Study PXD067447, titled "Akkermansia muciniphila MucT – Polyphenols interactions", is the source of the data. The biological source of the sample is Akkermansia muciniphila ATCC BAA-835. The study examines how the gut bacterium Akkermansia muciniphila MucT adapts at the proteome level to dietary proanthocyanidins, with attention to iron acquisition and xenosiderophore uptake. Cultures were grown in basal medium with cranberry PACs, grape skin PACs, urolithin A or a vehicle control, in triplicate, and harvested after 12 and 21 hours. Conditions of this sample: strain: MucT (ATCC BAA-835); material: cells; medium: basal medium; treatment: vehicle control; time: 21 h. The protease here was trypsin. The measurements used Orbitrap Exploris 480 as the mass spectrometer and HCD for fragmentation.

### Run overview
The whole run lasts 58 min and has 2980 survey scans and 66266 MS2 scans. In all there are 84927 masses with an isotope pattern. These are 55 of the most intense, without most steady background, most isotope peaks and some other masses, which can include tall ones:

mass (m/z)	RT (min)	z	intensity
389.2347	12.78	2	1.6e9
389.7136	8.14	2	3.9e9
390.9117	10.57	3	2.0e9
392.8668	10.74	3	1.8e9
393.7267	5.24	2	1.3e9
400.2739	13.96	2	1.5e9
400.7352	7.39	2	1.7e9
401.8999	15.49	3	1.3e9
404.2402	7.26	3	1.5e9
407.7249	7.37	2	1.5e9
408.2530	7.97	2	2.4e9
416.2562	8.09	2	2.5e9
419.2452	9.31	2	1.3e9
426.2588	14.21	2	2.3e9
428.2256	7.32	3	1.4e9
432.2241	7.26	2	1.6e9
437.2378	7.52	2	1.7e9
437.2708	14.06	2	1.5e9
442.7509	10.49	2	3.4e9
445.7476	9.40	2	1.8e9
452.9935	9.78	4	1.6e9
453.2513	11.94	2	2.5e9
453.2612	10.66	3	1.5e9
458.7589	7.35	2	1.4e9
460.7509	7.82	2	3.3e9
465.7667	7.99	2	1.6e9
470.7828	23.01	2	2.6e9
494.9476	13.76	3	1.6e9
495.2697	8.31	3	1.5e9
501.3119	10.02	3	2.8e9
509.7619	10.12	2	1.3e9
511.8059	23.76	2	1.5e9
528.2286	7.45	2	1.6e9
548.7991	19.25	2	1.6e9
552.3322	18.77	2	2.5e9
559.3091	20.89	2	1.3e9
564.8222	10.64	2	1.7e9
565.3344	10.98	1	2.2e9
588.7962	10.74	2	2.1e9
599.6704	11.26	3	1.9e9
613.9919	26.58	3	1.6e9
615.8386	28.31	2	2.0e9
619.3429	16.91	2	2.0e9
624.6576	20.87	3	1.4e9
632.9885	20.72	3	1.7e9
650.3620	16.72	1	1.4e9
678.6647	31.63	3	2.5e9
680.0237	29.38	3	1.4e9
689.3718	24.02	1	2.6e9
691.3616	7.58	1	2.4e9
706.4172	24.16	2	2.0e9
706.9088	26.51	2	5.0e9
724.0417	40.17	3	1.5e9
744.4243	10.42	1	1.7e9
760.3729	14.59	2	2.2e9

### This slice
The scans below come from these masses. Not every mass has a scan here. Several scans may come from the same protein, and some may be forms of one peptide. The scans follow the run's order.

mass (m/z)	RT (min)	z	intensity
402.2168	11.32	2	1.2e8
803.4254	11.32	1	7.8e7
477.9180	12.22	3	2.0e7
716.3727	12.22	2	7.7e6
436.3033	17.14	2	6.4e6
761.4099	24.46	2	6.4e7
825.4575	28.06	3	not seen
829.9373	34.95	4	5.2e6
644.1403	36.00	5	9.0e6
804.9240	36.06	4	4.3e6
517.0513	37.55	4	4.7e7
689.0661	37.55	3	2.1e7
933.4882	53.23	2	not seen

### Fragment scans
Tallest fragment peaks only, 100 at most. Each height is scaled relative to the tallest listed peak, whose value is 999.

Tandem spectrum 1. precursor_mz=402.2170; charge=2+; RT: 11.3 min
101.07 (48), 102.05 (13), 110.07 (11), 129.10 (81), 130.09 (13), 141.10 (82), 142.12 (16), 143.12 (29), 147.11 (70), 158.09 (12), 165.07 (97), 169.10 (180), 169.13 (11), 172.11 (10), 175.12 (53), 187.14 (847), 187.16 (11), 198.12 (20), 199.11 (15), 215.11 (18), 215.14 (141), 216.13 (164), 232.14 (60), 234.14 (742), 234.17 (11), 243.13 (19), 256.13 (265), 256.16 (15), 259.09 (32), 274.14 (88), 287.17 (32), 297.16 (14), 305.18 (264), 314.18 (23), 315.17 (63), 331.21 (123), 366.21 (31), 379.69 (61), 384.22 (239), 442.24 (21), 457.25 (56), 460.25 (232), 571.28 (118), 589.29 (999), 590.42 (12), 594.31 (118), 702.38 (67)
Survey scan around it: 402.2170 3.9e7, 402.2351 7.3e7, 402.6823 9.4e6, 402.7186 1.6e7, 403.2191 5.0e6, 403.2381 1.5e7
Best candidate: TLEEVGR (confident)
Fragment ions:
102.05 → immonium E
158.09 → y1-NH3
175.12 → y1
187.14 → a2
215.11 → y2-NH3
215.14 → b2
232.14 → y2
243.13 → int(LE)
259.09 → int(EE)
314.18 → y3-NH3
331.21 → y3
442.24 → y4-H2O
460.25 → y4
571.28 → y5-H2O
589.29 → y5
702.38 → y6

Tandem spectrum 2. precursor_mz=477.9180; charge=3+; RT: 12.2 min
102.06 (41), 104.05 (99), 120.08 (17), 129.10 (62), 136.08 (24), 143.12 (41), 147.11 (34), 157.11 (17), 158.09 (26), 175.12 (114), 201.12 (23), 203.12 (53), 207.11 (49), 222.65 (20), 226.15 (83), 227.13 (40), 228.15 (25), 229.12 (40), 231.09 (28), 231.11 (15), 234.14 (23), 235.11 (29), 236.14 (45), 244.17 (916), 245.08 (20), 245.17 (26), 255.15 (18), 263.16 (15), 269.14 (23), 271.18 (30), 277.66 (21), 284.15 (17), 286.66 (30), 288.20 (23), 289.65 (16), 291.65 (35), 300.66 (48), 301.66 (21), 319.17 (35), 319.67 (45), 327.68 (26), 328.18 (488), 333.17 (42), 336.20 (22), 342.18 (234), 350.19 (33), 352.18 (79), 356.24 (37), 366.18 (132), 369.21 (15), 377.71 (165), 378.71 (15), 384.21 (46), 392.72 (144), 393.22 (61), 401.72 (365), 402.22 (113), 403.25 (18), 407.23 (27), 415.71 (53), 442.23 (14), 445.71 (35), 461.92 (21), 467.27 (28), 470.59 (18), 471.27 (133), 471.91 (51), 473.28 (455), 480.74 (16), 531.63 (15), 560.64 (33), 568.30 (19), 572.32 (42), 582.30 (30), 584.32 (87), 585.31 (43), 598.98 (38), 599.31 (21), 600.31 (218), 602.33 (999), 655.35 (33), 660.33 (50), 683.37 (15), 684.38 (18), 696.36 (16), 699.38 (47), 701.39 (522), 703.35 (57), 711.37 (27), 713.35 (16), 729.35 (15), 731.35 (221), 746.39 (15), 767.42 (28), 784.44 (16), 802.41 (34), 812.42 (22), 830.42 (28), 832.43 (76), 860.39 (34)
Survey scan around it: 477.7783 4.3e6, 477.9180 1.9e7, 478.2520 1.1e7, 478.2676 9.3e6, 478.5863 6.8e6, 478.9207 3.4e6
Best candidate: RAKDEMVEANLR (confident)
Fragment ions:
102.06 → immonium E
104.05 → immonium M
157.11 → y1-H2O
158.09 → y1-NH3
175.12 → y1
201.12 → int(VE-CO)
203.12 → int(MV-CO)
227.13 → b4-H2O++
228.15 → b2
229.12 → int(VE)
231.11 → int(MV)
236.14 → b4++
245.08 → int(DE)
271.18 → y2-NH3
288.20 → y2
291.65 → b5-H2O++
300.66 → b5++
356.24 → b3
366.18 → b6++
415.71 → b7++
471.27 → b4
471.91 → precursor-H2O+++
473.28 → y4
572.32 → a5
582.30 → b5-H2O
584.32 → y5-H2O
600.31 → b5
602.33 → y5
701.39 → y6
703.35 → a6
713.35 → b6-H2O
731.35 → b6
812.42 → b7-H2O
830.42 → b7
832.43 → y7

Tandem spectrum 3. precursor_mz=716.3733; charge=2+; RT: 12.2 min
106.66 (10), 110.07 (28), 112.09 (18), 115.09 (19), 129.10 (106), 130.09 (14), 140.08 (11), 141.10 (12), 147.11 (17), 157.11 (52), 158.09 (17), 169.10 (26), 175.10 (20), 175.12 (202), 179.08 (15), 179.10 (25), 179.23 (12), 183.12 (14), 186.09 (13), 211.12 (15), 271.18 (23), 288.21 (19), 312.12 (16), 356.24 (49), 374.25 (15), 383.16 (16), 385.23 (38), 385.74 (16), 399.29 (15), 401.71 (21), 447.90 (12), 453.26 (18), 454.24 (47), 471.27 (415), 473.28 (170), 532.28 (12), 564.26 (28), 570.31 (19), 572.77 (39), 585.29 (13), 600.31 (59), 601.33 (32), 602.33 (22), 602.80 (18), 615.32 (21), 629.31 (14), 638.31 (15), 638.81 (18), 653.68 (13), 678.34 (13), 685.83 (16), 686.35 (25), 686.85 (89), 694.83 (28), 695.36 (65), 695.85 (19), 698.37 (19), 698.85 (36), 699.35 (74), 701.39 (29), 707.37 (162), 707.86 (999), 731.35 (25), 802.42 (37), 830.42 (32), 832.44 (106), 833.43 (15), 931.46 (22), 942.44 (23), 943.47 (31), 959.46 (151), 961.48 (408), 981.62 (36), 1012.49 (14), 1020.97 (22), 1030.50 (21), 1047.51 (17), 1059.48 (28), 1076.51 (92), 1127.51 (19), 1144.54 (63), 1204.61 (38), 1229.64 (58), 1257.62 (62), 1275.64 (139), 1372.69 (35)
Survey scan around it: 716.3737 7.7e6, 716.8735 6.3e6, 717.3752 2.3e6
Same neutral mass as scan 2, at another charge and at about the same time. Recurring here: that scan's b6, b7, y1, y2, y4, y5, y6 and y7.
Best candidate: RAKDEMVEANLR (confident)
Fragment ions:
112.09 → immonium R-NH3
157.11 → y1-H2O
158.09 → y1-NH3
175.12 → y1
186.09 → int(AN)
211.12 → b2-NH3
271.18 → y2-NH3
288.21 → y2
356.24 → b3
453.26 → b4-H2O
454.24 → b4-NH3
471.27 → b4
473.28 → y4
564.26 → b10-NH3++
572.77 → b10++
585.29 → y5-NH3
600.31 → b5
602.33 → y5
602.80 → y10++
629.31 → b11++
638.31 → y11++
638.81 → y11++ 13C
701.39 → y6
707.37 → precursor-H2O++
707.86 → precursor-NH3++
731.35 → b6
802.42 → a7
830.42 → b7
832.44 → y7
931.46 → a8
942.44 → b8-NH3
943.47 → y8-H2O
959.46 → b8
961.48 → y8
1012.49 → b9-H2O
1030.50 → b9
1059.48 → y9-NH3
1076.51 → y9
1127.51 → b10-NH3
1144.54 → b10
1204.61 → y10
1257.62 → b11
1275.64 → y11

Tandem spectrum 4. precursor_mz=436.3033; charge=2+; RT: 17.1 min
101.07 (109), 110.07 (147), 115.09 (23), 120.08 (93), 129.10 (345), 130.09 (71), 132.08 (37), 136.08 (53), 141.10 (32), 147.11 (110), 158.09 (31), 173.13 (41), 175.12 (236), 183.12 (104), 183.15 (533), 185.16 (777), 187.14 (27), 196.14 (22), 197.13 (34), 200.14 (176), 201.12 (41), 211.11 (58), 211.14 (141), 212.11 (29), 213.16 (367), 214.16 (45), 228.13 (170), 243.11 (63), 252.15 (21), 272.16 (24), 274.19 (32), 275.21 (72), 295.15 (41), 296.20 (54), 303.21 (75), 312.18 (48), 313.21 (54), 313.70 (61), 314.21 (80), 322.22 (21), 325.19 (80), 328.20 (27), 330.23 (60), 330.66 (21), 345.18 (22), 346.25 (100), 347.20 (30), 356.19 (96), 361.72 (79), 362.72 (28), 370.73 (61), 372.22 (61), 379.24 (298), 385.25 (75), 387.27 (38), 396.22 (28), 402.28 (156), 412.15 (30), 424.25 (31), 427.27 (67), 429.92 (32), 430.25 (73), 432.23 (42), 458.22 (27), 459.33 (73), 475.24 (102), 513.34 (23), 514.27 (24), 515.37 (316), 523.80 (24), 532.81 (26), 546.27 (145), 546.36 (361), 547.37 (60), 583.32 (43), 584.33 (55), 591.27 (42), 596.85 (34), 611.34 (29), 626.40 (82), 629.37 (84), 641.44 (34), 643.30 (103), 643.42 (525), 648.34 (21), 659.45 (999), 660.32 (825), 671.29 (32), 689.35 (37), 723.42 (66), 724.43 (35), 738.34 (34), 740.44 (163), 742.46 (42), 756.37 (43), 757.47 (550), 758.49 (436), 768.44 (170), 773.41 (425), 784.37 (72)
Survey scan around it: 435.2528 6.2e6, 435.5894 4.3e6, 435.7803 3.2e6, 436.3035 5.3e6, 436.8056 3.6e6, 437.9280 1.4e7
Best candidate: LVISIAKK (confident)
Fragment ions:
129.10 → y1-H2O
130.09 → y1-NH3
147.11 → y1
185.16 → a2
213.16 → b2
272.16 → int(SIA)
275.21 → y2
296.20 → int(ISI-H2O)
314.21 → int(ISI)
330.23 → y6++
346.25 → y3
385.25 → int(ISIA)
459.33 → y4
546.36 → y5
659.45 → y6

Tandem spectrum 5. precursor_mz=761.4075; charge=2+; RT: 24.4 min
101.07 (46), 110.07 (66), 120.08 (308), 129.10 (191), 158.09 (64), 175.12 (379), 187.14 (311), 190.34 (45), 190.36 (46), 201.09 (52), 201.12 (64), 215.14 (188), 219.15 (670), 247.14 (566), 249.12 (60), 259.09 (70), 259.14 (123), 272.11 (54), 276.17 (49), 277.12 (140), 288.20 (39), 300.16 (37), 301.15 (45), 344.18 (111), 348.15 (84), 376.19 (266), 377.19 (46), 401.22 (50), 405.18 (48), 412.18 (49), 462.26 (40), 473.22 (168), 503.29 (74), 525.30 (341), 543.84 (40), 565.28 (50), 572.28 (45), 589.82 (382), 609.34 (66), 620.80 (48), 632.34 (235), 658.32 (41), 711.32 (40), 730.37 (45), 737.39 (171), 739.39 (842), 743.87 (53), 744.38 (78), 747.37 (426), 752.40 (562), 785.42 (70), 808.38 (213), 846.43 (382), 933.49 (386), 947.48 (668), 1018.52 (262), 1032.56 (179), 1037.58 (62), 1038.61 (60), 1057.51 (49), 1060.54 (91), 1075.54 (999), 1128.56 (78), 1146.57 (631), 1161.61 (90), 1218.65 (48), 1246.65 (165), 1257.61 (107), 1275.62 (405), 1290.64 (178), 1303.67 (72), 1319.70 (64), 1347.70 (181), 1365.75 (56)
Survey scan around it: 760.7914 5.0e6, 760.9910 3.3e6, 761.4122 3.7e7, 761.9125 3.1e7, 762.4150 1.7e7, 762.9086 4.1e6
Best candidate: TLEEVGRQFSVTR (confident)
Fragment ions:
101.07 → immonium Q
120.08 → immonium F
158.09 → y1-NH3
175.12 → y1
187.14 → a2
215.14 → b2
259.14 → y2-NH3
276.17 → y2
344.18 → b3
462.26 → y4
473.22 → b4
525.30 → y9++
565.28 → b10-H2O++
572.28 → b5
589.82 → y10++
609.34 → y5
737.39 → y6
752.40 → precursor-H2O++
785.42 → b7
933.49 → y8-NH3
1032.56 → y9-NH3
1060.54 → b9
1161.61 → y10-NH3
1218.65 → a11
1246.65 → b11
1290.64 → y11-NH3
1319.70 → a12
1347.70 → b12
Another precursor seems to contribute: VFEAGATVDENTLR [z=2] - b2 247.14, y2 288.20, b3 376.19, y4 503.29, y5 632.34, y6 747.37, y7 846.43, y8 947.48, y9 1018.52, y10 1075.54, y11 1146.57, y12 1275.62

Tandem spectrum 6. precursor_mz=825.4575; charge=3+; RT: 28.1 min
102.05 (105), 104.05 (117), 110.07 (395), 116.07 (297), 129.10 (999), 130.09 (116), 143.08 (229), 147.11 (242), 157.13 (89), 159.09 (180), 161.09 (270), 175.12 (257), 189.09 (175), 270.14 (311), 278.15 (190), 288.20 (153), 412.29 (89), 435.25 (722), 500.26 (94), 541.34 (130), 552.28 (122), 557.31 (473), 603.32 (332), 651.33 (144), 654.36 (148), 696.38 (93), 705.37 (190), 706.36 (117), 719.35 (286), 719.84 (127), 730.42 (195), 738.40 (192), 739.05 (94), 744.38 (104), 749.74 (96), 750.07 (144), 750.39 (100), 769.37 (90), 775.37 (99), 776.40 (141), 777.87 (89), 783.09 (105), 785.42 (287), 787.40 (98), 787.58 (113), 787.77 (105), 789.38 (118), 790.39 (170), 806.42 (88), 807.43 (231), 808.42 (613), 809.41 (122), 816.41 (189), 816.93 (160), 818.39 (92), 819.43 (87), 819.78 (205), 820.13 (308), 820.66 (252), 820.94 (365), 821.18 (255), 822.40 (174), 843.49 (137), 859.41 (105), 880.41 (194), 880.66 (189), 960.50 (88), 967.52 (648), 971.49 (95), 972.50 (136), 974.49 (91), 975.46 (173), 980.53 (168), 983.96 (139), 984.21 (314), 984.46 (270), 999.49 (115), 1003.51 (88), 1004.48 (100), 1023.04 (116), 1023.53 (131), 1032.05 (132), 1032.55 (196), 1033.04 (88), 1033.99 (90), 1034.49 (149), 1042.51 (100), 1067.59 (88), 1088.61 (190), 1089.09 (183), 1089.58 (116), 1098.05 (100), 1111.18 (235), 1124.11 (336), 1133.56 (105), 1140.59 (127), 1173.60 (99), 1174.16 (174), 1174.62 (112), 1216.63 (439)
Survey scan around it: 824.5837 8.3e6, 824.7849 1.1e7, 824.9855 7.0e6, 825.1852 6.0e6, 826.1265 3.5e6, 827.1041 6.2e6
Best candidate: KVALEPDNKELKEHLAELELR (fairly confident)
Fragment ions:
102.05 → immonium E
110.07 → immonium H
175.12 → y1
288.20 → y2
412.29 → b4
541.34 → b5
730.42 → y6
749.74 → y19+++
750.07 → y19+++ 13C
807.43 → b14-H2O++
819.78 → precursor-NH3+++
843.49 → y7
967.52 → y16++
1023.04 → y17-H2O++
1023.53 → y17-NH3++
1032.05 → y17++
1032.55 → y17++ 13C
1124.11 → y19++

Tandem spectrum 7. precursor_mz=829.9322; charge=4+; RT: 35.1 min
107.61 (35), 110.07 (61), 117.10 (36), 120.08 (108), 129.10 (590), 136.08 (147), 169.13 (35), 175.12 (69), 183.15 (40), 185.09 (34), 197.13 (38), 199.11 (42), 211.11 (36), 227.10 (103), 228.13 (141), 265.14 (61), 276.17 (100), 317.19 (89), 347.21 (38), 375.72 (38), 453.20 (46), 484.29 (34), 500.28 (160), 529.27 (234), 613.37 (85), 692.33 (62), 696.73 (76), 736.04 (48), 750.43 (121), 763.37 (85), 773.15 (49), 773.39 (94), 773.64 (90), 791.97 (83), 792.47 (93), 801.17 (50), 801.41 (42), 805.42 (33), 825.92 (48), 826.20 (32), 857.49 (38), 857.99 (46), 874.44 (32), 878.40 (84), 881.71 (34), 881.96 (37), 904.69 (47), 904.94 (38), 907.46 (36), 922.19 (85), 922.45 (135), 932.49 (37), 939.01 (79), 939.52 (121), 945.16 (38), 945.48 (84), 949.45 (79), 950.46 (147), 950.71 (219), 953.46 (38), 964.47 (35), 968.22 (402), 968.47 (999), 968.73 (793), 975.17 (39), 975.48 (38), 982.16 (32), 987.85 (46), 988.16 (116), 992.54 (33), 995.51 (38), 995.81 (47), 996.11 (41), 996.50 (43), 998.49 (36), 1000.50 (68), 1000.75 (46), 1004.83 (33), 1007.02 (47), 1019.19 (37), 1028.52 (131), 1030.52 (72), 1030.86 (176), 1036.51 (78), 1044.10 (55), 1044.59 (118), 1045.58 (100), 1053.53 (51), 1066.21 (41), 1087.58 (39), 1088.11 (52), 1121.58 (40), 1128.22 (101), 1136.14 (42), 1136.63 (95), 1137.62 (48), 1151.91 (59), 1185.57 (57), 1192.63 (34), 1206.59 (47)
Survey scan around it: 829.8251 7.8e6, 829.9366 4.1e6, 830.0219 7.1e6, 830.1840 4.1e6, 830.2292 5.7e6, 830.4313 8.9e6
Best candidate: VQKQLVQEYGREPTPEEIAEEIHLPVER (fairly confident)
Fragment ions:
110.07 → immonium H
136.08 → immonium Y
175.12 → y1
211.11 → b2-NH3
228.13 → b2
375.72 → y6++
484.29 → b4
500.28 → y4
613.37 → y5
750.43 → y6
773.15 → y26++++
773.39 → y13-H2O++
874.44 → y22+++
907.46 → y23+++
945.16 → y24+++
987.85 → y25+++
992.54 → y8
1030.52 → y26+++
1030.86 → y26+++ 13C
1121.58 → y9
1192.63 → y10

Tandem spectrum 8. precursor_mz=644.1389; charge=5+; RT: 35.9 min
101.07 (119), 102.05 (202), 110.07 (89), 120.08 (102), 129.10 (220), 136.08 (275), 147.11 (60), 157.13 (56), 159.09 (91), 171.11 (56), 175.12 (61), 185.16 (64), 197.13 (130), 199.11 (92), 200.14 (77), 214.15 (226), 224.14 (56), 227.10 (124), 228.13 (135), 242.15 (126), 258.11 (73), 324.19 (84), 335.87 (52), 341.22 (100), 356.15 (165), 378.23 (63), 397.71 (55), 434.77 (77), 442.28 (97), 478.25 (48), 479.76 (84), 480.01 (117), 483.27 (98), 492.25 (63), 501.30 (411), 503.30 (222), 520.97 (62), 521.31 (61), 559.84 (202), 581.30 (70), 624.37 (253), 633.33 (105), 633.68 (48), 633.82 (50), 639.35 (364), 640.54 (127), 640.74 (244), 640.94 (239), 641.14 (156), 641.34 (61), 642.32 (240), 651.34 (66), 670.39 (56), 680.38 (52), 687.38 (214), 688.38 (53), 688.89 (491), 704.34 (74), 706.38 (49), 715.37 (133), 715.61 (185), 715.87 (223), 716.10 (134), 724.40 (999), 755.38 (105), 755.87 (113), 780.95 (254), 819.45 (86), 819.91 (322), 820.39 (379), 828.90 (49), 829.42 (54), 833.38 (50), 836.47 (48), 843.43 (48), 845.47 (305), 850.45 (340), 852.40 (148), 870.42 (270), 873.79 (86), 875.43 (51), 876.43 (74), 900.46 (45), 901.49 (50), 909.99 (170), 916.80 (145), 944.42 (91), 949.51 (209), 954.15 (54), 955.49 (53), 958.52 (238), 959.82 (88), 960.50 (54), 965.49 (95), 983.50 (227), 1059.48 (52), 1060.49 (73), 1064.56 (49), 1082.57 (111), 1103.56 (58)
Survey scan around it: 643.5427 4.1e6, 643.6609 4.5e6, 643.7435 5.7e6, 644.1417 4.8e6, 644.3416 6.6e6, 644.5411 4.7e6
Best candidate: QLVQEYGREPTPEEIAEEIHLPVERVR (confident)
Fragment ions:
101.07 → a1
102.05 → immonium E
110.07 → immonium H
136.08 → immonium Y
171.11 → int(PT-CO)
175.12 → y1
197.13 → int(PV)
199.11 → int(PT)
200.14 → int(VQ-CO)
214.15 → a2
224.14 → b2-H2O
227.10 → int(EP)
228.13 → int(VQ)
242.15 → b2
258.11 → int(QE)
324.19 → b3-NH3
335.87 → y8+++
341.22 → b3
356.15 → int(PEE)
378.23 → y6++
434.77 → y7++
483.27 → y12+++
503.30 → y8++
520.97 → y13+++
559.84 → y9++
581.30 → b5-NH3
624.37 → y10++
639.35 → y16+++
640.54 → precursor-H2O^5
640.74 → precursor-NH3^5
640.94 → precursor-NH3^5 13C
641.14 → precursor-NH3^5 13C2
641.34 → precursor-NH3^5 13C3
642.32 → b11-H2O++
651.34 → b11++
680.38 → y11-NH3++
688.89 → y11++
724.40 → y12++
780.95 → y13++
828.90 → b14++
836.47 → y14-H2O++
845.47 → y14++
873.79 → y22+++
876.43 → b15-H2O++
909.99 → y15++
916.80 → y23+++
949.51 → y16-H2O++
958.52 → y16++
1103.56 → b9
Another precursor seems to contribute: EGGIREPMIVYWPGVTK [z=3] - y1 147.11, y5 501.30, y6 687.38, y7 850.45, b8 870.42, b9 983.50, b10 1082.57

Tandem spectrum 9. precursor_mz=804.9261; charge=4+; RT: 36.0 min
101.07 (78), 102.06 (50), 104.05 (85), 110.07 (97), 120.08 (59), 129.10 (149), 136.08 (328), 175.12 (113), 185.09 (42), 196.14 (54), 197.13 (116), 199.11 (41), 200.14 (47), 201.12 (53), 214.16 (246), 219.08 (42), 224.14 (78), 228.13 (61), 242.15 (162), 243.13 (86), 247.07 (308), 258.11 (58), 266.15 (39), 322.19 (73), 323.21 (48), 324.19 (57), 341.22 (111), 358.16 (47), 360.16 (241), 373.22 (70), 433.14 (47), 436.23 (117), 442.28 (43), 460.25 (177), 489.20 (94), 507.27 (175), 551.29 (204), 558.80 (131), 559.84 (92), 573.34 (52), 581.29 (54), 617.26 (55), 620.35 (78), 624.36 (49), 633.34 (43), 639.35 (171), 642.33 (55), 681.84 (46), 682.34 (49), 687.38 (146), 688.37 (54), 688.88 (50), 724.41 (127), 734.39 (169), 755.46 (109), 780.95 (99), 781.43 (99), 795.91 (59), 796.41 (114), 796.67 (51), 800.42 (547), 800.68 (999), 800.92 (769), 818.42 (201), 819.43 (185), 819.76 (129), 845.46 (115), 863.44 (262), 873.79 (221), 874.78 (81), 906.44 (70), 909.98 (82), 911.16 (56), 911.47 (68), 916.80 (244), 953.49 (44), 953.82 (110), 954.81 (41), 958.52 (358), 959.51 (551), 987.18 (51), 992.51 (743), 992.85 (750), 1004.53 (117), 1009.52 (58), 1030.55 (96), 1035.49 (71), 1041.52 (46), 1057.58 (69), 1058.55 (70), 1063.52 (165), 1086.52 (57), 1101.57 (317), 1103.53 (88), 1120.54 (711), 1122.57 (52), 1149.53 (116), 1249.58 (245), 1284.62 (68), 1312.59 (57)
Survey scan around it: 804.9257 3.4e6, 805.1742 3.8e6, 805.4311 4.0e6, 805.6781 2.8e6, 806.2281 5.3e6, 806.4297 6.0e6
The same neutral mass as scan 8, at another charge and at about the same time. Shared peaks include that scan's y12++, y13++, y14++, y15++, y16++, y16+++, y22+++ and y23+++.
Best candidate: QLVQEYGREPTPEEIAEEIHLPVERVR (confident)
Fragment ions:
101.07 → a1
102.06 → immonium E
110.07 → immonium H
136.08 → immonium Y
175.12 → y1
197.13 → int(PV)
199.11 → int(PT)
200.14 → int(VQ-CO)
214.16 → a2
224.14 → b2-H2O
228.13 → int(VQ)
242.15 → b2
243.13 → int(EI)
258.11 → int(QE)
323.21 → b3-H2O
324.19 → b3-NH3
341.22 → b3
559.84 → y9++
581.29 → b5-NH3
624.36 → y10++
639.35 → y16+++
642.33 → b11-H2O++
688.88 → y11++
724.41 → y12++
755.46 → y6
780.95 → y13++
800.42 → y20+++
800.68 → precursor-NH3++++
800.92 → precursor-NH3++++ 13C
818.42 → b7
819.43 → y21+++
845.46 → y14++
873.79 → y22+++
909.98 → y15++
916.80 → y23+++
958.52 → y16++
959.51 → y24+++
992.51 → y25+++
1057.58 → y18++
1086.52 → b9-NH3
1103.53 → b9
1284.62 → b11-NH3

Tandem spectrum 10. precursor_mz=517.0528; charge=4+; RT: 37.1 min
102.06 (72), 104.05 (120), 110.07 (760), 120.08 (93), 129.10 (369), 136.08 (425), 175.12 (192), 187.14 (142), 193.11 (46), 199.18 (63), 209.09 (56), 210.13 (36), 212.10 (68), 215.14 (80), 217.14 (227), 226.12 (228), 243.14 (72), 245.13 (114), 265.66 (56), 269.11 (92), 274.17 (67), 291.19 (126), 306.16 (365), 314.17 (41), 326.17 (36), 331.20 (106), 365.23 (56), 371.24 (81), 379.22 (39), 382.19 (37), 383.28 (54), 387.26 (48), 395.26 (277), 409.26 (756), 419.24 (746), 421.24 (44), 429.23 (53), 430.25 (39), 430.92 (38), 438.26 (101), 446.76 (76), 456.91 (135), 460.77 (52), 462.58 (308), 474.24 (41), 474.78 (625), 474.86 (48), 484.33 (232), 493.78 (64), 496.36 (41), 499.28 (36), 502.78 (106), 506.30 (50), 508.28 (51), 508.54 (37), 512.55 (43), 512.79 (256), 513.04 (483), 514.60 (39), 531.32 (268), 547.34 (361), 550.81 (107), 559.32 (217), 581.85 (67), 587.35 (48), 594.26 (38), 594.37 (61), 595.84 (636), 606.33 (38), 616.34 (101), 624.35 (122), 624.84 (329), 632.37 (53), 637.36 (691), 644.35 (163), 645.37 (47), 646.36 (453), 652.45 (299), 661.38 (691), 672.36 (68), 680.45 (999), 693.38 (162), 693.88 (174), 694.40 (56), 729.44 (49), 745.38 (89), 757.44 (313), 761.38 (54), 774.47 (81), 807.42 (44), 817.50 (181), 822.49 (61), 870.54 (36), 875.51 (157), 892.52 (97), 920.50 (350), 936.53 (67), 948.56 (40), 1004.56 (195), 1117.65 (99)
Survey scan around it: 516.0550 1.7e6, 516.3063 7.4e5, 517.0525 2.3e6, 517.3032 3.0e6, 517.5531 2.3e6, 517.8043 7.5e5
Best candidate: TIRIPVHMIETINKLMR (confident)
Fragment ions:
102.06 → immonium E
104.05 → immonium M
110.07 → immonium H
175.12 → y1
187.14 → a2
210.13 → y3++
215.14 → b2
217.14 → int(MI-CO)
245.13 → int(MI)
265.66 → y4-NH3++
269.11 → int(HM)
274.17 → y4++
291.19 → b5++
306.16 → y2
331.20 → y5++
371.24 → b3
379.22 → y6-NH3++
382.19 → int(HMI)
383.28 → int(IRI)
409.26 → b7++
419.24 → y3
438.26 → y7++
462.58 → y11+++
474.78 → b8++
484.33 → b4
493.78 → y8-H2O++
502.78 → y8++
512.55 → precursor-H2O++++
512.79 → precursor-NH3++++
513.04 → precursor-NH3++++ 13C
531.32 → b9++
547.34 → y4
550.81 → y9-NH3++
559.32 → y9++
587.35 → b15+++
595.84 → b10++
624.84 → y10++
637.36 → b11-H2O++
644.35 → y5-NH3
646.36 → b11++
652.45 → a6
661.38 → y5
680.45 → b6
693.38 → y11++
693.88 → y11++ 13C
694.40 → b12-NH3++
757.44 → y6-NH3
774.47 → y6
817.50 → b7
875.51 → y7
1004.56 → y8
1117.65 → y9

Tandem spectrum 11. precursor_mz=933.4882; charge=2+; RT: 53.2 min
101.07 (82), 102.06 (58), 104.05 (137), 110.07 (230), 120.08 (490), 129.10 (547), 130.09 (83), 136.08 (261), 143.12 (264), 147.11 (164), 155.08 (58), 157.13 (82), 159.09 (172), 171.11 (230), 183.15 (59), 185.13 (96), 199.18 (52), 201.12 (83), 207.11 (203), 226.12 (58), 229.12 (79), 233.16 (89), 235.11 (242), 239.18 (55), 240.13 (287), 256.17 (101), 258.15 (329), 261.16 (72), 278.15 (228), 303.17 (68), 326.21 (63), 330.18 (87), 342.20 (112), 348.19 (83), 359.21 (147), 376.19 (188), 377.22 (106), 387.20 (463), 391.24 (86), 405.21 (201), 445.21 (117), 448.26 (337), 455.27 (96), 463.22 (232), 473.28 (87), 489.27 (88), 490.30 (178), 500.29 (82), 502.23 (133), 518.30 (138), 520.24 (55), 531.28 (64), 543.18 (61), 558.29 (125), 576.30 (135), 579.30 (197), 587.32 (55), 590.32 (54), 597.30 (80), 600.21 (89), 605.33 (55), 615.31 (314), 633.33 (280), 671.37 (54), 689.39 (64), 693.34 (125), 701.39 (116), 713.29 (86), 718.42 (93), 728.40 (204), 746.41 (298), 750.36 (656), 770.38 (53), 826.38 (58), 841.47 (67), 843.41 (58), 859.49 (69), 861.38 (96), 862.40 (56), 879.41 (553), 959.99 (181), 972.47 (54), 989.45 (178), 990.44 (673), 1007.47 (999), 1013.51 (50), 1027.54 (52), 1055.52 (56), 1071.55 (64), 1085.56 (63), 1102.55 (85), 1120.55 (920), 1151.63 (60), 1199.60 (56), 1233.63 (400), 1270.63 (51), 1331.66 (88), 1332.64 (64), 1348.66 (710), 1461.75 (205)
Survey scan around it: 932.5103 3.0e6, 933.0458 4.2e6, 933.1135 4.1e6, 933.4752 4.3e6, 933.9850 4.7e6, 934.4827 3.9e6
Best candidate: GLSFLDLIQEGNMGLMK (fairly confident)
Fragment ions:
101.07 → immonium Q
102.06 → immonium E
104.05 → immonium M
120.08 → immonium F
129.10 → y1-H2O
130.09 → y1-NH3
143.12 → a2
147.11 → y1
171.11 → b2
201.12 → int(LS)
207.11 → int(SF-CO)
229.12 → int(LD)
233.16 → int(FL-CO)
235.11 → int(SF)
240.13 → b3-H2O
258.15 → b3
261.16 → int(FL)
278.15 → y2
330.18 → int(LSF-H2O)
348.19 → int(LSF)
376.19 → int(FLD)
387.20 → b4-H2O
391.24 → y3
405.21 → b4
448.26 → y4
463.22 → int(SFLD)
489.27 → int(FLDL)
490.30 → a5
500.29 → b5-H2O
518.30 → b5
579.30 → y5
605.33 → a6
615.31 → b6-H2O
633.33 → b6
693.34 → y6
718.42 → a7
728.40 → b7-H2O
746.41 → b7
750.36 → y7
859.49 → b8
879.41 → y8
989.45 → y9-H2O
990.44 → y9-NH3
1007.47 → y9
1120.55 → y10
1233.63 → y11
1270.63 → b12-NH3
1348.66 → y12
1461.75 → y13

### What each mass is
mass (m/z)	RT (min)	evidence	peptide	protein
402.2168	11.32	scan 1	TLEEVGR	sigA
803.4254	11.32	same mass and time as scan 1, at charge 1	TLEEVGR	sigA
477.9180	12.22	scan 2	RAKDEMVEANLR	sigA
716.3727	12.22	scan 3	RAKDEMVEANLR	sigA
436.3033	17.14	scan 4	LVISIAKK	sigA
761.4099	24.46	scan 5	TLEEVGRQFSVTR	sigA
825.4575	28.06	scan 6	KVALEPDNKELKEHLAELELR	sigA
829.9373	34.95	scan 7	VQKQLVQEYGREPTPEEIAEEIHLPVER	sigA
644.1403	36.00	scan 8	QLVQEYGREPTPEEIAEEIHLPVERVR	sigA
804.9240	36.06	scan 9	QLVQEYGREPTPEEIAEEIHLPVERVR	sigA
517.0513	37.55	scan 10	TIRIPVHMIETINKLMR	sigA
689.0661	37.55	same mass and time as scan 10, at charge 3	TIRIPVHMIETINKLMR	sigA
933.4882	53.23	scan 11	GLSFLDLIQEGNMGLMK	sigA

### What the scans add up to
- Scans 1, 2, 3, 4, 5, 6, 7, 8, 9, 10 and 11: 9 peptides of RNA polymerase sigma factor SigA (sigA, B2UM02). These scans cover residues 402-422, 446-465, 470-486, 521-567 and 644-656 of its 688 residues.